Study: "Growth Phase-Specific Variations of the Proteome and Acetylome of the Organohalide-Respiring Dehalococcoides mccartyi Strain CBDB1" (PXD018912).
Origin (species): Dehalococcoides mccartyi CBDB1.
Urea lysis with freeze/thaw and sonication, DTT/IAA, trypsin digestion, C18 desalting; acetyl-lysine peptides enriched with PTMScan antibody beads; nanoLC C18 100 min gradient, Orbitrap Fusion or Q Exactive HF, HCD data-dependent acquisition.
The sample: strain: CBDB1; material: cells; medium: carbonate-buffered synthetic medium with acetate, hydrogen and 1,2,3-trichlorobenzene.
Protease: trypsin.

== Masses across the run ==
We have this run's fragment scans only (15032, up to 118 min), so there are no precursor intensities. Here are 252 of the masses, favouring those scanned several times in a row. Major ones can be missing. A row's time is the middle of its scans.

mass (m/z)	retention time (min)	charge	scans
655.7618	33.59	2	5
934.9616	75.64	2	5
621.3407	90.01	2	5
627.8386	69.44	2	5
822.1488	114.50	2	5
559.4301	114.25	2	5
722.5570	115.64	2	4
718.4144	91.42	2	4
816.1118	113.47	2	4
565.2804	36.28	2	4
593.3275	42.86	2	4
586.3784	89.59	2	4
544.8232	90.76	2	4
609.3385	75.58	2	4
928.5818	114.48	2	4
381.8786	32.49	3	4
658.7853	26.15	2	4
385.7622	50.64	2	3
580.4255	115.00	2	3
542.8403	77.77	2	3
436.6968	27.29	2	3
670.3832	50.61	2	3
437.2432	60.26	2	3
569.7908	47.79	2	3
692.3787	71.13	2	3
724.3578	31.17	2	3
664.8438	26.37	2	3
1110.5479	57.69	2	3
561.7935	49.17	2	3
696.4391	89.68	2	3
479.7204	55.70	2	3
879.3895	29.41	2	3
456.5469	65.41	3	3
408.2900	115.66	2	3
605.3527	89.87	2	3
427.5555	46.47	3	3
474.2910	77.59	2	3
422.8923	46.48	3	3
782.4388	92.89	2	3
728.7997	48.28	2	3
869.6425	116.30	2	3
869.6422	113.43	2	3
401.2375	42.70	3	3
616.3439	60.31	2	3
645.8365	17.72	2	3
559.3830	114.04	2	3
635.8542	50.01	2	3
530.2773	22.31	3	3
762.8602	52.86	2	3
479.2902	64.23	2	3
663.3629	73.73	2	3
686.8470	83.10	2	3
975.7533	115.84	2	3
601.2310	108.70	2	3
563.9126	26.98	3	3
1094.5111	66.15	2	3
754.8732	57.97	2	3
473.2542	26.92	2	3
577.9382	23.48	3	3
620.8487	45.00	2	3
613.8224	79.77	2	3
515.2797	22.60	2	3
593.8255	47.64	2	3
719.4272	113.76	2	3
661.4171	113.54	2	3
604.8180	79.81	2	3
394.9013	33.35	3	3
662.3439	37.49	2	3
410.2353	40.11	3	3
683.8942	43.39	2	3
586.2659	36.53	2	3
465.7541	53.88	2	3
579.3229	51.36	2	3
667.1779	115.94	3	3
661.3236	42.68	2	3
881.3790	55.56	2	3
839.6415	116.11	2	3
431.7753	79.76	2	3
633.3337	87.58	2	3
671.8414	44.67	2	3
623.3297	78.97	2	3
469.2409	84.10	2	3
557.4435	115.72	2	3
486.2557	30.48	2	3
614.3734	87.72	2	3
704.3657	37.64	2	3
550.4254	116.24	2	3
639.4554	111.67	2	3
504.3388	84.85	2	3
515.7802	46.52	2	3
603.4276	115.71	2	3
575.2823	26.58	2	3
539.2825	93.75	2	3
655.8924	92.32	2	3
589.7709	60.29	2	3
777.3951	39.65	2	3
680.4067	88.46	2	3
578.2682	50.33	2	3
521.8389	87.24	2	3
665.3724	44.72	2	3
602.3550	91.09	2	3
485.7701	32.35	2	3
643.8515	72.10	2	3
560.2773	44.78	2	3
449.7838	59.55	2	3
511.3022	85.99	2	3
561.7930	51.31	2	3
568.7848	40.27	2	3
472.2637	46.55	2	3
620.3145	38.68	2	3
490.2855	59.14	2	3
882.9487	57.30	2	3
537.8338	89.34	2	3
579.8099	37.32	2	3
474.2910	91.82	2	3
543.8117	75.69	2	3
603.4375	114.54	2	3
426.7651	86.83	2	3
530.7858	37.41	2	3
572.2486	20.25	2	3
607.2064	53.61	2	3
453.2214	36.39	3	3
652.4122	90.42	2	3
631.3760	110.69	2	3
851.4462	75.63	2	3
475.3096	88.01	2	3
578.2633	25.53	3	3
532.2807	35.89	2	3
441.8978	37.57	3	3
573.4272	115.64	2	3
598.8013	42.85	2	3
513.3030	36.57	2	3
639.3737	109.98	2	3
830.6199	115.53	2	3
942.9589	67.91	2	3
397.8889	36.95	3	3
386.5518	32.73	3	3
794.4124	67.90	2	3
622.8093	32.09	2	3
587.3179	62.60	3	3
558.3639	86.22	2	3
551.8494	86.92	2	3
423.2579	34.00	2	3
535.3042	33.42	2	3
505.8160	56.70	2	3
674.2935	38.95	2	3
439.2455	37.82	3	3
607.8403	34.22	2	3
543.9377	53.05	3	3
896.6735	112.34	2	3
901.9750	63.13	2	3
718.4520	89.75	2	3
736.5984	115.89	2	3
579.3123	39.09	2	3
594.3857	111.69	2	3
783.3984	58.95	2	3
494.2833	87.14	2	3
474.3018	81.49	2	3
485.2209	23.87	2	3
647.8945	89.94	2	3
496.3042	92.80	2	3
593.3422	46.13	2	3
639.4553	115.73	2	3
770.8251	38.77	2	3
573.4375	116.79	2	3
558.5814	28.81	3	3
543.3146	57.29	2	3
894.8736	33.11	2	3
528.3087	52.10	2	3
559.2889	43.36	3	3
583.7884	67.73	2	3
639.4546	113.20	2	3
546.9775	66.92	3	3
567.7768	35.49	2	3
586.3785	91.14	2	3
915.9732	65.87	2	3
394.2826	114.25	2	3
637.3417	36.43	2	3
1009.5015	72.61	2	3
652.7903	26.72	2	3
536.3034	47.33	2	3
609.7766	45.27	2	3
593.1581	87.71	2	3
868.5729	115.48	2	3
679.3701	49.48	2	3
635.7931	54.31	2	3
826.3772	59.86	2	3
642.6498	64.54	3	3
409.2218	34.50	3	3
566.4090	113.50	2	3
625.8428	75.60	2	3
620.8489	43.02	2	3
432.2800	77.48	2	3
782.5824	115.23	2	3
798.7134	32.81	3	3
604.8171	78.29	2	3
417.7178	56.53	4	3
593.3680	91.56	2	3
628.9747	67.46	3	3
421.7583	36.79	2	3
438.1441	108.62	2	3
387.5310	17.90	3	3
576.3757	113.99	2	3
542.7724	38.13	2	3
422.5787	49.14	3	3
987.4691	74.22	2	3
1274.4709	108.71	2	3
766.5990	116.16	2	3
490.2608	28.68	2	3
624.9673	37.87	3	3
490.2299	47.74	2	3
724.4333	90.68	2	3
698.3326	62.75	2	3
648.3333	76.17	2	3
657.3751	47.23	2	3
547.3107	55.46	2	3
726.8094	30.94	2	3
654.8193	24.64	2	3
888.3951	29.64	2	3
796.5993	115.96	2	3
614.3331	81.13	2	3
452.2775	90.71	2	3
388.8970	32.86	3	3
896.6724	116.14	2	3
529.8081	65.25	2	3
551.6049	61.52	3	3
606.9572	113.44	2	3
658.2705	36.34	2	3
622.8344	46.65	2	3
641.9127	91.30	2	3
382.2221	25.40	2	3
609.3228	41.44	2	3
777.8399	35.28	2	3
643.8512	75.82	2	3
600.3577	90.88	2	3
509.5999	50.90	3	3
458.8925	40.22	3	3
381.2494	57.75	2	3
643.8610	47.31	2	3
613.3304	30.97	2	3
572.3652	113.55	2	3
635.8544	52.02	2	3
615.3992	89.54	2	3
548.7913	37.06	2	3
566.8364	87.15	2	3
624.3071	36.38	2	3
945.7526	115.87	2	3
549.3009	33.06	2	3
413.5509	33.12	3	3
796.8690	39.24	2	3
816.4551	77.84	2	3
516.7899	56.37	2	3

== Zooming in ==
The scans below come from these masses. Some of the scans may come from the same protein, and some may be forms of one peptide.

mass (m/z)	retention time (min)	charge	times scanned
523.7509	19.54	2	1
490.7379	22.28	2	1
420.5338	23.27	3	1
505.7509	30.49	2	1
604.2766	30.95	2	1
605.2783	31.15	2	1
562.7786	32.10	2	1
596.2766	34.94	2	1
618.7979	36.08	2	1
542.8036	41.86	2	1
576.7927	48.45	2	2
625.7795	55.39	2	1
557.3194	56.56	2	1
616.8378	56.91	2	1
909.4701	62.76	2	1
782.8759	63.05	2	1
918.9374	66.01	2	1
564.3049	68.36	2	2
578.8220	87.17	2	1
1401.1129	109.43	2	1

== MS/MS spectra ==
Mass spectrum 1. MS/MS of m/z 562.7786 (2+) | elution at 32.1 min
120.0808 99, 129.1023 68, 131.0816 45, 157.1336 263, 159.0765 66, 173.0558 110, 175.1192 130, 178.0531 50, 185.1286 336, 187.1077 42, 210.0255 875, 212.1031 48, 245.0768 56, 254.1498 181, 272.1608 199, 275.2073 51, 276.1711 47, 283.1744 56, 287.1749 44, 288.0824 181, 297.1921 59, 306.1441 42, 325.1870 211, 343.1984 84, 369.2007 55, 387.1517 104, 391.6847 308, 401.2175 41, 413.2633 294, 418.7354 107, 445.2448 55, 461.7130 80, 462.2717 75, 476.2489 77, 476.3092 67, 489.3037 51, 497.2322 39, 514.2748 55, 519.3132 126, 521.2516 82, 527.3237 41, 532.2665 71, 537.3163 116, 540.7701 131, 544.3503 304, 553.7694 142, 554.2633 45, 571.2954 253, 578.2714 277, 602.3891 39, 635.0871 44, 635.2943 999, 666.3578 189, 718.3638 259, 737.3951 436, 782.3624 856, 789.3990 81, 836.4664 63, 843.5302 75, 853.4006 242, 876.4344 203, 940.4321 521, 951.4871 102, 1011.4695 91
Sequences that fit:
1. LASAFGGGM[Oxidation]AAR: 0.99
Fragment ions: 120.08 (immonium F), 131.08 (int AS-CO), 157.13 (a2), 159.08 (int AS), 175.12 (y1), 185.13 (b2), 254.15 (b3-H2O), 272.16 (b3), 306.14 (int SAF), 325.19 (b4-H2O), 343.20 (b4), 391.68 (y8^2+), 461.71 (y10-H2O^2+), 497.23 (y11-H2O^2+), 514.27 (y6-CH4SO), 521.25 (y5), 553.77 (p-H2O^2+), 554.26 (p-NH3^2+), 571.30 (y7-CH4SO), 578.27 (y6), 635.29 (y7), 718.36 (y8-CH4SO), 782.36 (y8), 789.40 (y9-CH4SO), 853.40 (y9), 876.43 (y10-CH4SO), 940.43 (y10), 1011.47 (y11)

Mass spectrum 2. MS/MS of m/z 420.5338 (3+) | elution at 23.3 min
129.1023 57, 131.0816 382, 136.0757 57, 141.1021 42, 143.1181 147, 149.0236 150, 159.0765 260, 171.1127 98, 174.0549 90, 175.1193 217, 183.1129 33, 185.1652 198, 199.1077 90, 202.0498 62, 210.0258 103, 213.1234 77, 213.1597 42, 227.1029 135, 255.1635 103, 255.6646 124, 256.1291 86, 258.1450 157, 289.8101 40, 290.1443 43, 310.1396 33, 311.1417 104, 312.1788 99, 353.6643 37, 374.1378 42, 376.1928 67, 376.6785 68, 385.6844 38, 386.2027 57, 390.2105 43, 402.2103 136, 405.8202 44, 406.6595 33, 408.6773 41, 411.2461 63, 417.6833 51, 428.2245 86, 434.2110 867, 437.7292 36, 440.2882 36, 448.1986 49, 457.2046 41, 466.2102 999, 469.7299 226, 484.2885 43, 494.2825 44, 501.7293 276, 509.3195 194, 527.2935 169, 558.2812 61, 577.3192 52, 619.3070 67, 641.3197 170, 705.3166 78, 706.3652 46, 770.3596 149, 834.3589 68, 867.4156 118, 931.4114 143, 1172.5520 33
Sequences that fit:
1. SAVAPEM[Oxidation]M[Oxidation]VHR: 0.99
Fragment ions: 131.08 (a2), 159.08 (b2), 175.12 (y1), 258.15 (b3), 312.18 (y2), 374.14 (int PEM[Oxidation]), 385.68 (y6-CH4SO^2+), 408.68 (y6-H2O^2+), 411.25 (y3), 417.68 (y6^2+), 434.21 (y7-CH4SO^2+), 457.20 (y7-H2O^2+), 466.21 (y7^2+), 469.73 (y8-CH4SO^2+), 494.28 (y4-CH4SO), 501.73 (y8^2+), 558.28 (y4), 641.32 (y5-CH4SO), 705.32 (y5), 770.36 (y6-CH4SO), 834.36 (y6), 867.42 (y7-CH4SO), 931.41 (y7), 1172.55 (y10)

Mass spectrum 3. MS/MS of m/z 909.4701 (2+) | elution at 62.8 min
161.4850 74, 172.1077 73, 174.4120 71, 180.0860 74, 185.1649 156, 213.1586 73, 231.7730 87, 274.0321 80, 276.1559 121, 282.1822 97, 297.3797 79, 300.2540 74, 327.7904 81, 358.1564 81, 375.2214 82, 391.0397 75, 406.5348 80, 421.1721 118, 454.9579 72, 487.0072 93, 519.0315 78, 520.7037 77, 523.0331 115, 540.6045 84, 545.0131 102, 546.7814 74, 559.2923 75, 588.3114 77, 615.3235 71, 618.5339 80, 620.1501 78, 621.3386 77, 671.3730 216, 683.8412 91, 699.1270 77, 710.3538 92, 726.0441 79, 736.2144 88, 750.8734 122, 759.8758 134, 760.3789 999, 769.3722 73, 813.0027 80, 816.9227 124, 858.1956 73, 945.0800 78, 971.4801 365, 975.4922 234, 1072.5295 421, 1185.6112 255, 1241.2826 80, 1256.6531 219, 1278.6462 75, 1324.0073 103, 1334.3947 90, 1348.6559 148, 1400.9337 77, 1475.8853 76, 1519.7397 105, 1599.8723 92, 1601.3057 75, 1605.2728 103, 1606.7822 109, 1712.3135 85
Sequences that fit:
1. IVSDFALTGDQPQAVEK: 0.99
Fragment ions: 185.16 (a2), 213.16 (b2), 276.16 (y2), 282.18 (b3-H2O), 375.22 (y3), 421.17 (int SDFA), 671.37 (y6), 750.87 (y14-H2O^2+), 759.88 (y14^2+), 971.48 (y9), 1072.53 (y10), 1185.61 (y11), 1256.65 (y12)

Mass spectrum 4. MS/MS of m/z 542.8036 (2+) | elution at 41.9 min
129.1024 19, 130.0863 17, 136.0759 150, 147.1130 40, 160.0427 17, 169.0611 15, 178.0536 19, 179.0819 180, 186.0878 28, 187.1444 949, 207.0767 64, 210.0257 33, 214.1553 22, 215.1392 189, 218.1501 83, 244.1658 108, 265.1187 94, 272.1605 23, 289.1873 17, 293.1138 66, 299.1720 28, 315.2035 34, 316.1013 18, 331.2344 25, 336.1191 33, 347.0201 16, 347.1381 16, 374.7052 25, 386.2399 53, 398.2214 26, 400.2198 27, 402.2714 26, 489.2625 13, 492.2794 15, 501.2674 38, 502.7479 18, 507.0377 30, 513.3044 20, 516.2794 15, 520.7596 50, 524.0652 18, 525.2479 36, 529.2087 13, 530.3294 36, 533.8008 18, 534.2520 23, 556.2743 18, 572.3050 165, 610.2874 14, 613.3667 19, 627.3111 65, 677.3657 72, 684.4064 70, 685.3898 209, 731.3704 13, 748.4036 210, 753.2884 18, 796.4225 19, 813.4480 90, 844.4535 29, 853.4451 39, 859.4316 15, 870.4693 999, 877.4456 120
Sequences that fit:
1. TIGQLADAAPK: 0.99
Fragment ions: 129.10 (y1-H2O), 130.09 (y1-NH3), 147.11 (y1), 186.09 (int GQ), 187.14 (a2), 215.14 (b2), 244.17 (y2), 272.16 (b3), 299.17 (int IGQ), 315.20 (y3), 386.24 (y4), 398.22 (y8-H2O^2+), 400.22 (b4), 492.28 (y10^2+), 501.27 (y5), 513.30 (b5), 533.80 (p-H2O^2+), 572.31 (y6), 685.39 (y7), 796.42 (y8-NH3), 813.45 (y8), 853.45 (y9-NH3), 870.47 (y9)

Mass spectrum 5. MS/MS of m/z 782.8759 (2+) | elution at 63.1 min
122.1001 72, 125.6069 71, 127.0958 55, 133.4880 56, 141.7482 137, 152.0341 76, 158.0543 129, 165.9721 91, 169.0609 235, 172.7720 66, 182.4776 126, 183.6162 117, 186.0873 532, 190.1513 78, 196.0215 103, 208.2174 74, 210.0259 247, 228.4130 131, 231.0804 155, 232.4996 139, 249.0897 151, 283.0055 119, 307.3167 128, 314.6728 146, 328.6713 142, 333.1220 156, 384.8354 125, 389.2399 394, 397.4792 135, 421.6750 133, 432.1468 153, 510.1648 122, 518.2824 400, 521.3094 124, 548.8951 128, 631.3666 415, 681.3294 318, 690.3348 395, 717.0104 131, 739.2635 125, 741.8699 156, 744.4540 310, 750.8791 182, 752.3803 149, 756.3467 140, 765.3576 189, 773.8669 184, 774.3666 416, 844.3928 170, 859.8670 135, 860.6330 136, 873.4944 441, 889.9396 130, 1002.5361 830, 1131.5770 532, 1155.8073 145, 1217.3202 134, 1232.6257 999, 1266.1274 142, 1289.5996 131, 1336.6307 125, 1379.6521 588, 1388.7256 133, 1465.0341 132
Sequences that fit:
1. GQM[Oxidation]TEEELLELEK: 0.99
Fragment ions: 169.06 (b2-NH3), 186.09 (b2), 231.08 (int M[Oxidation]T-H2O), 249.09 (int M[Oxidation]T), 333.12 (b3), 389.24 (y3), 518.28 (y4), 631.37 (y5), 681.33 (y11-H2O^2+), 690.33 (y11^2+), 744.45 (y6), 750.88 (p-CH4SO^2+), 773.87 (p-H2O^2+), 774.37 (p-NH3^2+), 873.49 (y7), 1002.54 (y8), 1131.58 (y9), 1232.63 (y10), 1289.60 (b11), 1379.65 (y11)

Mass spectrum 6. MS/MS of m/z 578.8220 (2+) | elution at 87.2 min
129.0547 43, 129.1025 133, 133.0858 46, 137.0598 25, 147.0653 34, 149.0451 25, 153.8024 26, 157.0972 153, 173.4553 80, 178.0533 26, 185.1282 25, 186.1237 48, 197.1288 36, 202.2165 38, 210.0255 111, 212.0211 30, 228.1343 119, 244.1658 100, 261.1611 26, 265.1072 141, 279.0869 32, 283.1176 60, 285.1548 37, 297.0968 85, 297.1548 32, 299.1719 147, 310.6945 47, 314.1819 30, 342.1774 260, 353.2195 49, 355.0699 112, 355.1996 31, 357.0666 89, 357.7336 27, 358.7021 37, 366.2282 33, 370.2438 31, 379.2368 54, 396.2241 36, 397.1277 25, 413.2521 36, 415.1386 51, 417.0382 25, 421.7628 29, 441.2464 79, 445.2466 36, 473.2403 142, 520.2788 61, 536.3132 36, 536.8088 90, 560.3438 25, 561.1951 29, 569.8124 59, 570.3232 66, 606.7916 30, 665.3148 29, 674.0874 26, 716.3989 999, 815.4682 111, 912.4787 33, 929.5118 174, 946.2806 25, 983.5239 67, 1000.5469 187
Sequences that fit:
1. [Carbamyl]-LANVPVFEPK: 0.85
Fragment ions: 129.10 (a1), 157.10 (b1), 197.13 (int VP), 228.13 (b2), 244.17 (y2), 285.15 (int ANV), 314.18 (a3), 342.18 (b3), 355.20 (y3-H2O), 358.70 (y6^2+), 413.25 (a4), 441.25 (b4), 473.24 (int PVFE), 520.28 (y4), 569.81 (p-H2O^2+), 716.40 (y6), 815.47 (y7), 912.48 (y8-NH3), 929.51 (y8), 983.52 (y9-NH3), 1000.55 (y9)

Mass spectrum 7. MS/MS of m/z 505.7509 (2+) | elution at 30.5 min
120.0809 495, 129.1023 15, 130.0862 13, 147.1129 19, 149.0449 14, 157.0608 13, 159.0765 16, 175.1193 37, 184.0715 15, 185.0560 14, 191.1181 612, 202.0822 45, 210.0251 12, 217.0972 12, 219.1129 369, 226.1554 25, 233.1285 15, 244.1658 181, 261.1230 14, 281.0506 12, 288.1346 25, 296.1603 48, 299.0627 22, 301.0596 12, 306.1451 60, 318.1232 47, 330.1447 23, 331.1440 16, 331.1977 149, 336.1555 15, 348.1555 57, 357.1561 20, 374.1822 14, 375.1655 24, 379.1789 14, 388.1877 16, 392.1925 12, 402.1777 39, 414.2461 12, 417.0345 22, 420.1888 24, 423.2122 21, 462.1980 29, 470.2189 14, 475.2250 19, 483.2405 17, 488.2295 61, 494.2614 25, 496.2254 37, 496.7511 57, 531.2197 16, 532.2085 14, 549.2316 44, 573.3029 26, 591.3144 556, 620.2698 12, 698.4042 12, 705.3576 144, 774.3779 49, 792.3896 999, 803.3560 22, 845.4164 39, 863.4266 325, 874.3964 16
Sequences that fit:
1. FASNPYSPK: 0.99
Fragment ions: 120.08 (immonium F), 129.10 (y1-H2O), 130.09 (y1-NH3), 147.11 (y1), 159.08 (int AS), 184.07 (int SN-H2O), 191.12 (a2), 202.08 (int SN), 219.11 (b2), 226.16 (y2-H2O), 233.13 (int PY-CO), 244.17 (y2), 261.12 (int PY), 288.13 (b3-H2O), 296.16 (y5^2+), 306.15 (b3), 330.14 (int PYS-H2O), 331.20 (y3), 348.16 (int PYS), 375.17 (int NPY), 388.19 (y7-NH3^2+), 392.19 (a4), 402.18 (b4-H2O), 420.19 (b4), 423.21 (y8-H2O^2+), 462.20 (int SNPY), 494.26 (y4), 496.75 (p-H2O^2+), 573.30 (y5-H2O), 591.31 (y5), 705.36 (y6), 774.38 (y7-H2O), 792.39 (y7), 845.42 (y8-H2O), 863.43 (y8)

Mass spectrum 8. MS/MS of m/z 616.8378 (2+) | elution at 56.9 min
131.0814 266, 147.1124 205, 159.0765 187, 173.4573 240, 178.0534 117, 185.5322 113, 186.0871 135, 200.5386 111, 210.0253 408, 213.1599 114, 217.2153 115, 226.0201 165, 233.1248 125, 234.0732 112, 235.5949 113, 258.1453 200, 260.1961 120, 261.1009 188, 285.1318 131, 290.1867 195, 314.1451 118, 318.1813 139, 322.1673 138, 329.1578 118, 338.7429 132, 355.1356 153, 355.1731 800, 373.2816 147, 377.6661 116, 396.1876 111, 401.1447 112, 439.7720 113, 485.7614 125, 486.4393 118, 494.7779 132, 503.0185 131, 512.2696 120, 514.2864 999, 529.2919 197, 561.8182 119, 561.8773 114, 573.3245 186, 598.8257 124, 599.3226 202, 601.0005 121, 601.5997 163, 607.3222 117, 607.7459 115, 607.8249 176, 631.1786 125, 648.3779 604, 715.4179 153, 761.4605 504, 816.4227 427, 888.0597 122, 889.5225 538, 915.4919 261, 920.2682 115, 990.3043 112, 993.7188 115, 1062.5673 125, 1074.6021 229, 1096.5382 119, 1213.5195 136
Sequences that fit:
1. SAGQQIM[Oxidation]QLIK: 0.95
Fragment ions: 131.08 (a2), 147.11 (y1), 159.08 (b2), 260.20 (y2), 314.15 (int GQQ), 373.28 (y3), 529.29 (y9-NH3^2+), 573.32 (y10^2+), 607.82 (p-H2O^2+), 648.38 (y5), 761.46 (y6), 889.52 (y7), 1074.60 (y9)

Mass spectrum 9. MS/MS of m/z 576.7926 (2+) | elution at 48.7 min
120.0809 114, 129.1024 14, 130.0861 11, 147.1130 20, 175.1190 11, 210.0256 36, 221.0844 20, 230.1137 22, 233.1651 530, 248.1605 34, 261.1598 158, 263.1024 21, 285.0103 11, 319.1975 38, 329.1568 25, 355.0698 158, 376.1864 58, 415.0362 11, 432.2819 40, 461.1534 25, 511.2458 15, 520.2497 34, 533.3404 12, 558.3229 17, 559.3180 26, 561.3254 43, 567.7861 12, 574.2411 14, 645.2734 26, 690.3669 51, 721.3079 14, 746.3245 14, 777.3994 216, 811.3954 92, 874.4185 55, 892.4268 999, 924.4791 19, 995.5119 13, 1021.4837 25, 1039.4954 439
Sequences that fit:
1. IFDSEELATK: 0.99
Fragment ions: 120.08 (immonium F), 129.10 (y1-H2O), 130.09 (y1-NH3), 147.11 (y1), 233.17 (a2), 248.16 (y2), 261.16 (b2), 263.10 (int FD), 319.20 (y3), 376.19 (b3), 432.28 (y4), 461.15 (int DSEE), 511.25 (y9-H2O^2+), 520.25 (y9^2+), 561.33 (y5), 567.79 (p-H2O^2+), 690.37 (y6), 721.31 (b6), 777.40 (y7), 874.42 (y8-H2O), 892.43 (y8), 1021.48 (y9-H2O), 1039.50 (y9)

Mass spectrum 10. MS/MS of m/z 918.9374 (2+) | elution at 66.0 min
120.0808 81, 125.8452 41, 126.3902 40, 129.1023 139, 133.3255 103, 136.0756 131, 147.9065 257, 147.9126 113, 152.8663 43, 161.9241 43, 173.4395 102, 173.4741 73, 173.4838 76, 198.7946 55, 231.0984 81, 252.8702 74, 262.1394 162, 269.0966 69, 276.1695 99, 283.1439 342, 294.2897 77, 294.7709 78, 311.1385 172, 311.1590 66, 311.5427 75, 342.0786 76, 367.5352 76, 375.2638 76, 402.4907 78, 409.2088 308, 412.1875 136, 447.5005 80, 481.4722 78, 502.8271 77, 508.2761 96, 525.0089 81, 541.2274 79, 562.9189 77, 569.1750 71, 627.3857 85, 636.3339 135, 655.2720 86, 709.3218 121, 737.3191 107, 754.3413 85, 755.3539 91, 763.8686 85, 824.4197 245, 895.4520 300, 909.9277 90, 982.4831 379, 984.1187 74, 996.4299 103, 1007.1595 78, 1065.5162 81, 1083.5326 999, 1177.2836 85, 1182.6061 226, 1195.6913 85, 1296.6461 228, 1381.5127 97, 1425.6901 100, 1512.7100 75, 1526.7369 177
Sequences that fit:
1. FYTENVTSASTGAVFKD: 0.99
Fragment ions: 120.08 (immonium F), 136.08 (immonium Y), 231.10 (int TE), 262.14 (y2), 276.17 (int FK), 283.14 (a2), 311.14 (b2), 409.21 (y3), 412.19 (b3), 508.28 (y4), 541.23 (b4), 636.33 (y6), 655.27 (b5), 737.32 (b6-NH3), 754.34 (b6), 755.35 (y15-NH3^2+), 763.87 (y15^2+), 824.42 (y8), 895.45 (y9), 909.93 (p-H2O^2+), 982.48 (y10), 996.43 (b9-NH3), 1065.52 (y11-H2O), 1083.53 (y11), 1182.61 (y12), 1296.65 (y13), 1425.69 (y14), 1526.74 (y15)

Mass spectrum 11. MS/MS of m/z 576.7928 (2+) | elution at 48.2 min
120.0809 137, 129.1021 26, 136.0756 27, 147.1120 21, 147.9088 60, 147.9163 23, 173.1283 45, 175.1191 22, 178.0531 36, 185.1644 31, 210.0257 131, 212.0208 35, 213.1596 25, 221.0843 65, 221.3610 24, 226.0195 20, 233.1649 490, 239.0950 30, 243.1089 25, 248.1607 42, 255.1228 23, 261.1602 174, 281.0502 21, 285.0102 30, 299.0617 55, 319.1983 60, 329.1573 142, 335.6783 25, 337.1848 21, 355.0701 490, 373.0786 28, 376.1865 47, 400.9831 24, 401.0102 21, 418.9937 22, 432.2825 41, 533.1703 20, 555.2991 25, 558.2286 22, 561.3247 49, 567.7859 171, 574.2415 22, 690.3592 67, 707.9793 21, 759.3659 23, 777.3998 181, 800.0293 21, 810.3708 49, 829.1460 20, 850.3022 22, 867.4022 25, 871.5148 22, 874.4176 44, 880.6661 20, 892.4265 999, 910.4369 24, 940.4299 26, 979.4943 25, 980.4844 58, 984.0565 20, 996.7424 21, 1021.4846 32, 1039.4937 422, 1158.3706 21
Same precursor as scan 9. Shared peaks include that scan's y1, y2, y3, y4, y5, y7, y8 and y9.
Sequences that fit:
1. IFDSEELATK: 0.99
Fragment ions: 120.08 (immonium F), 129.10 (y1-H2O), 147.11 (y1), 233.16 (a2), 248.16 (y2), 261.16 (b2), 319.20 (y3), 376.19 (b3), 432.28 (y4), 561.32 (y5), 567.79 (p-H2O^2+), 777.40 (y7), 874.42 (y8-H2O), 892.43 (y8), 1021.48 (y9-H2O), 1039.49 (y9)

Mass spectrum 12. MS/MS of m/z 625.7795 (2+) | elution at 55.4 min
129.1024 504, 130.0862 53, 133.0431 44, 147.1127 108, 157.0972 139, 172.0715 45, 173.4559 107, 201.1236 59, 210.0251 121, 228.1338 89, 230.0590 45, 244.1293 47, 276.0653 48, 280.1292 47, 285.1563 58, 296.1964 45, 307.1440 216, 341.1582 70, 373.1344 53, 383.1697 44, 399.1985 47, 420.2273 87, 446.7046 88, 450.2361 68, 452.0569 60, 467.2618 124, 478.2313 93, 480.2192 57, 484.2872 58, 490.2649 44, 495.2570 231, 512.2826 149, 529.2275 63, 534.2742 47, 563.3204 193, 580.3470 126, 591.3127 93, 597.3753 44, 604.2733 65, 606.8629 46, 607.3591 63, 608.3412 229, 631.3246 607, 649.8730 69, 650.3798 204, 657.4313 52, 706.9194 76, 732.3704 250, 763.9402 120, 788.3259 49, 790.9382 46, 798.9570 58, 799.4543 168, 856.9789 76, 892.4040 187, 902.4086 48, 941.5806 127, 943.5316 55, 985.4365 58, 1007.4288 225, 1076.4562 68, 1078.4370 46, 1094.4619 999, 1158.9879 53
Sequences that fit:
1. [Carbamyl]-ISDC[Carbamidomethyl]TPNLC[Carbamidomethyl]K: 0.85
Fragment ions: 129.10 (a1), 130.09 (y1-NH3), 133.04 (immonium C(cam)), 147.11 (y1), 157.10 (b1), 228.13 (int NL), 244.13 (b2), 276.07 (int DC[Carbamidomethyl]), 307.14 (y2), 420.23 (y3), 446.70 (y7^2+), 534.27 (y4), 631.32 (y5), 732.37 (y6), 892.40 (y7), 1007.43 (y8), 1076.46 (y9-H2O), 1094.46 (y9)

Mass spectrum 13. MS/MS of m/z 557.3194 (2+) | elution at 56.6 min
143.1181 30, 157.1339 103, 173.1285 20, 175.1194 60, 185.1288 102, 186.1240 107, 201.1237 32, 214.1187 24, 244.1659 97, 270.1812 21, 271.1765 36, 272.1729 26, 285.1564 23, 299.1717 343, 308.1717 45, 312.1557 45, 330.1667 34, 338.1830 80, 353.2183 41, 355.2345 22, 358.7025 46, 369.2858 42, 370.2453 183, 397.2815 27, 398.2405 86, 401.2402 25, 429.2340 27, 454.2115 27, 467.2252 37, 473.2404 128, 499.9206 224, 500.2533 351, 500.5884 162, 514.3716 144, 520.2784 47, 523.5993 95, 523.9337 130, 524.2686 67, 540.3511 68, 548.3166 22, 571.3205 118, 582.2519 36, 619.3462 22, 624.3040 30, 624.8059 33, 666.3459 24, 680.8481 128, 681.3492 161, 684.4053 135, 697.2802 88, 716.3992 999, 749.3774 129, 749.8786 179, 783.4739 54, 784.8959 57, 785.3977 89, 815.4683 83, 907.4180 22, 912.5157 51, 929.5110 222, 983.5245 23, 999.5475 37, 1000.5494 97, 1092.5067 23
Compared with scan 6, the neutral mass is about 43.01 Da lighter. Recurring here: that scan's y2, y4, y6, y6^2+, y7, y8 and y9. Shifted by that mass: that scan's b2 to 185.13, b3 to 299.17, b4 to 398.24.
Sequences that fit:
1. LANVPVFEPK: 0.99
Fragment ions: 157.13 (a2), 185.13 (b2), 244.17 (y2), 271.18 (a3), 285.16 (int ANV), 299.17 (b3), 358.70 (y6^2+), 370.25 (a4), 398.24 (b4), 473.24 (int PVFE), 520.28 (y4), 548.32 (p-H2O^2+), 619.35 (y5), 716.40 (y6), 815.47 (y7), 929.51 (y8), 983.52 (y9-NH3), 1000.55 (y9)
Further peaks fit a co-eluting peptide: VAHLRPSPLDDEYR/3 at m/z 556.62, with 175.12 (y1), 308.17 (b3), 338.18 (y2), 467.23 (y3), 582.25 (y4), 697.28 (y5), 907.42 (y7)

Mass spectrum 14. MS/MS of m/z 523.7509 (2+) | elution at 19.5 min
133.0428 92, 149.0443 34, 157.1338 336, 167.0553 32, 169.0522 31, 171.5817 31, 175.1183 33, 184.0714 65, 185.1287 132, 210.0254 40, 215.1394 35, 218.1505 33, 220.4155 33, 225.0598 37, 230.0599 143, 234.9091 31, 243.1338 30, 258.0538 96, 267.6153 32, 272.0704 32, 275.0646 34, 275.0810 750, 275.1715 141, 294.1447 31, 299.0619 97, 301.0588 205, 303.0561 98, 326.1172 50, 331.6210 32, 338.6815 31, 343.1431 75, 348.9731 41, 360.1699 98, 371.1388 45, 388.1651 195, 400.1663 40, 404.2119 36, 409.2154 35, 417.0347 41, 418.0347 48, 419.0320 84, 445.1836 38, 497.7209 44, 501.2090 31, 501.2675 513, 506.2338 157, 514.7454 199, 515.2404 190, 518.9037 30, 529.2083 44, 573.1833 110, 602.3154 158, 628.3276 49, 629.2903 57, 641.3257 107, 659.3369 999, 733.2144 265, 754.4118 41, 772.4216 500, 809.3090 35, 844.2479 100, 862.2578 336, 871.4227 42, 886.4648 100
Sequences that fit:
1. C[Carbamidomethyl]NIGTPEGAK: 0.99
Fragment ions: 133.04 (a1), 218.15 (y2), 258.05 (b2-NH3), 275.08 (b2), 275.17 (y3), 360.17 (a3), 371.14 (b3-NH3), 388.17 (b3), 404.21 (y4), 445.18 (b4), 501.27 (y5), 514.75 (p-H2O^2+), 515.24 (p-NH3^2+), 529.21 (b5-NH3), 602.32 (y6), 641.33 (y7-H2O), 659.34 (y7), 754.41 (y8-H2O), 772.42 (y8), 886.46 (y9)

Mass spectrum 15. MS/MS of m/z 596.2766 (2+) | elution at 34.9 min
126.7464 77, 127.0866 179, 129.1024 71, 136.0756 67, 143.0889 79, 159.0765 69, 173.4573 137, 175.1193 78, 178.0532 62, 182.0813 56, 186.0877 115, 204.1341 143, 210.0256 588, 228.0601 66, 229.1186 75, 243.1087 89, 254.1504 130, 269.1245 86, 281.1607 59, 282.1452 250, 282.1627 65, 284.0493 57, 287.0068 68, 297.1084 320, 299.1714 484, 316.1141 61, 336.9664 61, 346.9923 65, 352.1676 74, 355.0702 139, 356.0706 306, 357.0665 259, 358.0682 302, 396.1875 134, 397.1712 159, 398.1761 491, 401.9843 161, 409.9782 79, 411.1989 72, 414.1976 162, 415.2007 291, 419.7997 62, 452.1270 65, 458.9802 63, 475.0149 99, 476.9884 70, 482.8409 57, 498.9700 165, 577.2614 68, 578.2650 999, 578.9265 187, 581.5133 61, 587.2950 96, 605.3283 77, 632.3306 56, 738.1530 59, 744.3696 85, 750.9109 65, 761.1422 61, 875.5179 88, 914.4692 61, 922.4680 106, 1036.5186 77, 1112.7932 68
Sequences that fit: unassigned

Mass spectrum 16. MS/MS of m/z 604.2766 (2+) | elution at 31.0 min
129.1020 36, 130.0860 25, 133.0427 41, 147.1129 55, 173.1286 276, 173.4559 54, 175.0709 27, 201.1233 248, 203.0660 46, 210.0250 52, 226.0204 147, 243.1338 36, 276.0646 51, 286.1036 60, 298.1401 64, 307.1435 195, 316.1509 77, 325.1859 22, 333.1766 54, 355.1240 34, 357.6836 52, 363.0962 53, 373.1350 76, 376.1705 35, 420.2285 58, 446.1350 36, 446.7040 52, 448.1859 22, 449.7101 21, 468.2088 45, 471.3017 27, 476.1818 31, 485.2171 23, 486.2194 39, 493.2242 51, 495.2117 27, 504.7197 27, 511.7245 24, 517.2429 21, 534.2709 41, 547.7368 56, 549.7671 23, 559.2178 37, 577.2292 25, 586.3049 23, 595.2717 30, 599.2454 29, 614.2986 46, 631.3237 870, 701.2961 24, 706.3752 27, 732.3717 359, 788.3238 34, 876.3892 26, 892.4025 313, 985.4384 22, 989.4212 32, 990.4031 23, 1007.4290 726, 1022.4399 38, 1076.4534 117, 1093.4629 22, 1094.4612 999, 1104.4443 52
Against scan 12, this peptide measures about 43.01 Da lighter. Recurring here: that scan's y3, y4, y5, y6, y7, y7^2+, y8 and y9. Shifted by that mass: that scan's b2 to 201.12.
Sequences that fit:
1. ISDC[Carbamidomethyl]TPNLC[Carbamidomethyl]K: 0.99
Fragment ions: 129.10 (y1-H2O), 130.09 (y1-NH3), 133.04 (immonium C(cam)), 147.11 (y1), 173.13 (a2), 175.07 (int SD-CO), 201.12 (b2), 203.07 (int SD), 276.06 (int DC[Carbamidomethyl]), 298.14 (b3-H2O), 307.14 (y2), 316.15 (b3), 325.19 (int PNL), 357.68 (y6-H2O^2+), 363.10 (int SDC[Carbamidomethyl]), 420.23 (y3), 446.70 (y7^2+), 448.19 (a4), 476.18 (b4), 485.22 (int PNLC[Carbamidomethyl]), 495.21 (y8-H2O^2+), 517.24 (y4-NH3), 534.27 (y4), 547.74 (y9^2+), 559.22 (b5-H2O), 577.23 (b5), 595.27 (p-H2O^2+), 614.30 (y5-NH3), 631.32 (y5), 732.37 (y6), 788.32 (b7), 892.40 (y7), 989.42 (y8-H2O), 990.40 (y8-NH3), 1007.43 (y8), 1076.45 (y9-H2O), 1094.46 (y9)

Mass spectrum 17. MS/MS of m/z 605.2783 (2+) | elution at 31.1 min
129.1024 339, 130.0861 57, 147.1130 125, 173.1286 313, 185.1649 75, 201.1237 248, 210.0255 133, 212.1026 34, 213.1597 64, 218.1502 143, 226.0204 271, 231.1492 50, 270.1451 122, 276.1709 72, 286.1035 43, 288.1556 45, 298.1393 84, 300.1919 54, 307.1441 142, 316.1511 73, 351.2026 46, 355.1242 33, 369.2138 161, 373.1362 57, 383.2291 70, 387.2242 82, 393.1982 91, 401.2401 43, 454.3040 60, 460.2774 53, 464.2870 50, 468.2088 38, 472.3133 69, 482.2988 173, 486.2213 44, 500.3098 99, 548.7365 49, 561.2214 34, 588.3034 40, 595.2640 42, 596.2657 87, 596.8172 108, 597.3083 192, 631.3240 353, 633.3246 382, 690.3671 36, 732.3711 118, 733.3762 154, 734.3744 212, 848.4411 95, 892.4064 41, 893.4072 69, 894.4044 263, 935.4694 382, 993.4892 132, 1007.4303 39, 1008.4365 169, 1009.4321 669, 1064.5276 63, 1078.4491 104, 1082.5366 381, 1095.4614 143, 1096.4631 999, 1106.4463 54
Sequences that fit:
1. ISDC[Carbamidomethyl]TPNLC[Carbamidomethyl]K isolated at M+2: 0.99
Fragment ions: 129.10 (y1-H2O), 130.09 (y1-NH3), 147.11 (y1), 173.13 (a2), 201.12 (b2), 288.16 (a3), 298.14 (b3-H2O), 307.14 (y2), 316.15 (b3), 631.32 (y5), 732.37 (y6), 733.38 (y6 isotope), 734.37 (y6 2nd isotope), 892.41 (y7), 893.41 (y7 isotope), 894.40 (y7 2nd isotope), 1007.43 (y8), 1008.44 (y8 isotope), 1009.43 (y8 2nd isotope)

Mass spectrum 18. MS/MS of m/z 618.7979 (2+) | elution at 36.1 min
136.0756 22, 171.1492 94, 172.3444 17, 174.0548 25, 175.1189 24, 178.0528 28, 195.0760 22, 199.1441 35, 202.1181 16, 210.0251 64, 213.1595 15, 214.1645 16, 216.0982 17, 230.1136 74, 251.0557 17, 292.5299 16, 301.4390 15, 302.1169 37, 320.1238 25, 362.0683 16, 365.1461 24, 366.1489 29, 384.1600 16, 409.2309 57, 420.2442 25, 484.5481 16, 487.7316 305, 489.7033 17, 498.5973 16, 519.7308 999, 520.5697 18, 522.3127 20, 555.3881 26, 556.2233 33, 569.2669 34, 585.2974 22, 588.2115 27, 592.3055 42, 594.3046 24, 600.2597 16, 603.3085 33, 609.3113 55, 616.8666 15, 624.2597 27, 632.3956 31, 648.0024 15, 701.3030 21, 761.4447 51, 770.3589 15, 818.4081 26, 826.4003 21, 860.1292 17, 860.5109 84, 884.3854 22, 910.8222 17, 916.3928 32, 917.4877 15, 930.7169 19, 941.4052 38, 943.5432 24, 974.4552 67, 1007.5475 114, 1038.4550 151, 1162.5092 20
Sequences that fit:
1. VVPGM[Oxidation]LM[Oxidation]AAC[Carbamidomethyl]R: 0.75
Fragment ions: 171.15 (a2), 175.12 (y1), 199.14 (b2), 302.12 (int PGM[Oxidation]), 487.73 (y9-CH4SO^2+), 519.73 (y9^2+), 569.27 (y10^2+), 624.26 (y5), 884.39 (y7), 941.41 (y8), 974.46 (y9-CH4SO), 1038.46 (y9)
Further peaks fit a co-eluting peptide: TQM[Oxidation]VELVTTAK/2 at m/z 618.83, with 230.11 (b2), 420.24 (y4), 632.40 (y6), 761.44 (y7), 860.51 (y8), 1007.55 (y9)

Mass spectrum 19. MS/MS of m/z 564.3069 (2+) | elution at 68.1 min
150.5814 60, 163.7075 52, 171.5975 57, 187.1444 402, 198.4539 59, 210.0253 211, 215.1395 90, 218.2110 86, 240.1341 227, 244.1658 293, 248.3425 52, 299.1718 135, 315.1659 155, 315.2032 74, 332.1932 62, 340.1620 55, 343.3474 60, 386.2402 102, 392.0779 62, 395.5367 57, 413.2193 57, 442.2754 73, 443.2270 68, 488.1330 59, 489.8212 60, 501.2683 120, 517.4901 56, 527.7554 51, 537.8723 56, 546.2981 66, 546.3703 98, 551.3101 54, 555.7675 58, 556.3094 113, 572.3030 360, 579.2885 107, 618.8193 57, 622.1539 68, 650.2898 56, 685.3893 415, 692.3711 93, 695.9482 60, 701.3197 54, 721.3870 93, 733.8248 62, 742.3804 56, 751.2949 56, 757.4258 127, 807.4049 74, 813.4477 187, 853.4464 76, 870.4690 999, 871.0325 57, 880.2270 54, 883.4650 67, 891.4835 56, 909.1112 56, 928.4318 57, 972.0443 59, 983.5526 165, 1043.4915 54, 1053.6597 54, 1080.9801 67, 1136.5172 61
Relative to scan 4, this peptide measures about 43.01 Da heavier. The peaks in common include scan 4's y2, y3, y4, y5, y6, y7, y8 and y9. Shifted by that mass: that scan's b3 to 315.17, b4 to 443.23, b5 to 556.31.
Sequences that fit:
1. [Carbamyl]-TIGQLADAAPK: 0.90
Fragment ions: 240.13 (b2-H2O), 244.17 (y2), 299.17 (int IGQ), 315.17 (b3), 315.20 (y3), 386.24 (y4), 443.23 (b4), 501.27 (y5), 556.31 (b5), 572.30 (y6), 685.39 (y7), 742.38 (b7), 813.45 (y8), 853.45 (y9-NH3), 870.47 (y9), 983.55 (y10)

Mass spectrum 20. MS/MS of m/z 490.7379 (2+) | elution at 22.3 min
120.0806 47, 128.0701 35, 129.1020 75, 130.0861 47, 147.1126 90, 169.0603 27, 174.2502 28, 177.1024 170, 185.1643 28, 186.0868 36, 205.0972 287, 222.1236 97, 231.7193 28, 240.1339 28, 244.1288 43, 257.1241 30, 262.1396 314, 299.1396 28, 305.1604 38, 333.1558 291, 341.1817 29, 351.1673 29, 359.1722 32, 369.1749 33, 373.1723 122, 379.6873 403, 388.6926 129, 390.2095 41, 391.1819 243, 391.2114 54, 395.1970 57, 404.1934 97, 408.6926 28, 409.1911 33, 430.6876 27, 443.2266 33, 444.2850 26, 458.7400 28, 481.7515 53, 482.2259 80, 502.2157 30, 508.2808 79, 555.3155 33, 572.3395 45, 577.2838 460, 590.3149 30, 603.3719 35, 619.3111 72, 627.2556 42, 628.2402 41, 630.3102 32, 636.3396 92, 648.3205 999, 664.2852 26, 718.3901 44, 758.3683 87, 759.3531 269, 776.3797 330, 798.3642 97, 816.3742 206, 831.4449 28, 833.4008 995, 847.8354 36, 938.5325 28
Sequences that fit:
1. FGQASVEDK: 0.99
Fragment ions: 120.08 (immonium F), 129.10 (y1-H2O), 130.09 (y1-NH3), 147.11 (y1), 177.10 (a2), 186.09 (int GQ), 205.10 (b2), 244.13 (y2-H2O), 257.12 (int GQA), 262.14 (y2), 305.16 (a3), 333.16 (b3), 373.17 (y3-H2O), 379.69 (y7-H2O^2+), 388.69 (y7^2+), 391.18 (y3), 404.19 (b4), 408.69 (y8-NH3^2+), 482.23 (p-NH3^2+), 577.28 (y5), 630.31 (y6-H2O), 648.32 (y6), 758.37 (y7-H2O), 759.35 (y7-NH3), 776.38 (y7), 816.37 (y8-NH3), 833.40 (y8)

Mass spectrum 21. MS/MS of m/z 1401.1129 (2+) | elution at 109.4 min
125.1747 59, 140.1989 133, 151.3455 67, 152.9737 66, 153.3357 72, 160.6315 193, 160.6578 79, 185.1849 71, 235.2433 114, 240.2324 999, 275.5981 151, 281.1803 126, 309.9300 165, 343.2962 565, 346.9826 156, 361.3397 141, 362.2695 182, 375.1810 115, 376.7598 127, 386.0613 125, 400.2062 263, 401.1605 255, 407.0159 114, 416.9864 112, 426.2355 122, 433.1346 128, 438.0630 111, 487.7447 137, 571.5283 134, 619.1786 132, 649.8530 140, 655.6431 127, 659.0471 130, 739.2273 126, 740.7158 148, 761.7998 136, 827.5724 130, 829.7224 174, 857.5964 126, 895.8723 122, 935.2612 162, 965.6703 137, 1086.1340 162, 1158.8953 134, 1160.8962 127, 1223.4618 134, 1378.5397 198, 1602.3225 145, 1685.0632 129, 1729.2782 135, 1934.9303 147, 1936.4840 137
Sequences that fit: none found

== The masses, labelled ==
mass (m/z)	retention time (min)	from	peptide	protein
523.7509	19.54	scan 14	C[Carbamidomethyl]NIGTPEGAK	cbdbA56
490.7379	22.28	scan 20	FGQASVEDK	cbdbA56
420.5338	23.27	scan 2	SAVAPEM[Oxidation]M[Oxidation]VHR	ilvD
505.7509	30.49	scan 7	FASNPYSPK	ilvD
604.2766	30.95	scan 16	ISDC[Carbamidomethyl]TPNLC[Carbamidomethyl]K	ilvD
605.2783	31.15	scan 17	ISDC[Carbamidomethyl]TPNLC[Carbamidomethyl]K isolated at M+2	ilvD
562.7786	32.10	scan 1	LASAFGGGM[Oxidation]AAR	cbdbA56
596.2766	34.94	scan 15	unlabelled	-
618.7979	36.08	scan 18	VVPGM[Oxidation]LM[Oxidation]AAC[Carbamidomethyl]R (uncertain)	ilvD, if the peptide is right
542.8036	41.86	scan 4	TIGQLADAAPK	ilvD
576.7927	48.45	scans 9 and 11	IFDSEELATK	ilvD
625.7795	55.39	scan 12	[Carbamyl]-ISDC[Carbamidomethyl]TPNLC[Carbamidomethyl]K	ilvD
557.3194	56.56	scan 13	LANVPVFEPK	ilvD
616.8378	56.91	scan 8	SAGQQIM[Oxidation]QLIK	ilvD
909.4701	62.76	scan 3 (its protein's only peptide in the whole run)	IVSDFALTGDQPQAVEK	uvrB (rests on one peptide)
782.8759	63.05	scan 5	GQM[Oxidation]TEEELLELEK	ilvD
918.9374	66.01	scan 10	FYTENVTSASTGAVFKD	ilvD
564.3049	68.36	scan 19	[Carbamyl]-TIGQLADAAPK	ilvD
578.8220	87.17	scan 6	[Carbamyl]-LANVPVFEPK	ilvD
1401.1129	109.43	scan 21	unlabelled	-

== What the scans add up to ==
- Scans 1, 14 and 20: 3 peptides of Redox family protein (cbdbA56, A0A916KLA6). These scans cover residues 40-51, 69-77 and 109-118 of its 148 residues.
- Scans 2, 4, 5, 6, 7, 8, 9, 10, 11, 12, 13, 16, 17 and 19: 9 peptides of Dihydroxy-acid dehydratase (ilvD, Q3ZXH9). These scans cover residues 174-186, 234-244, 297-306, 346-356, 364-372, 392-402, 407-416, 522-531 and 539-555 of its 555 residues. Scan 18 may belong here too.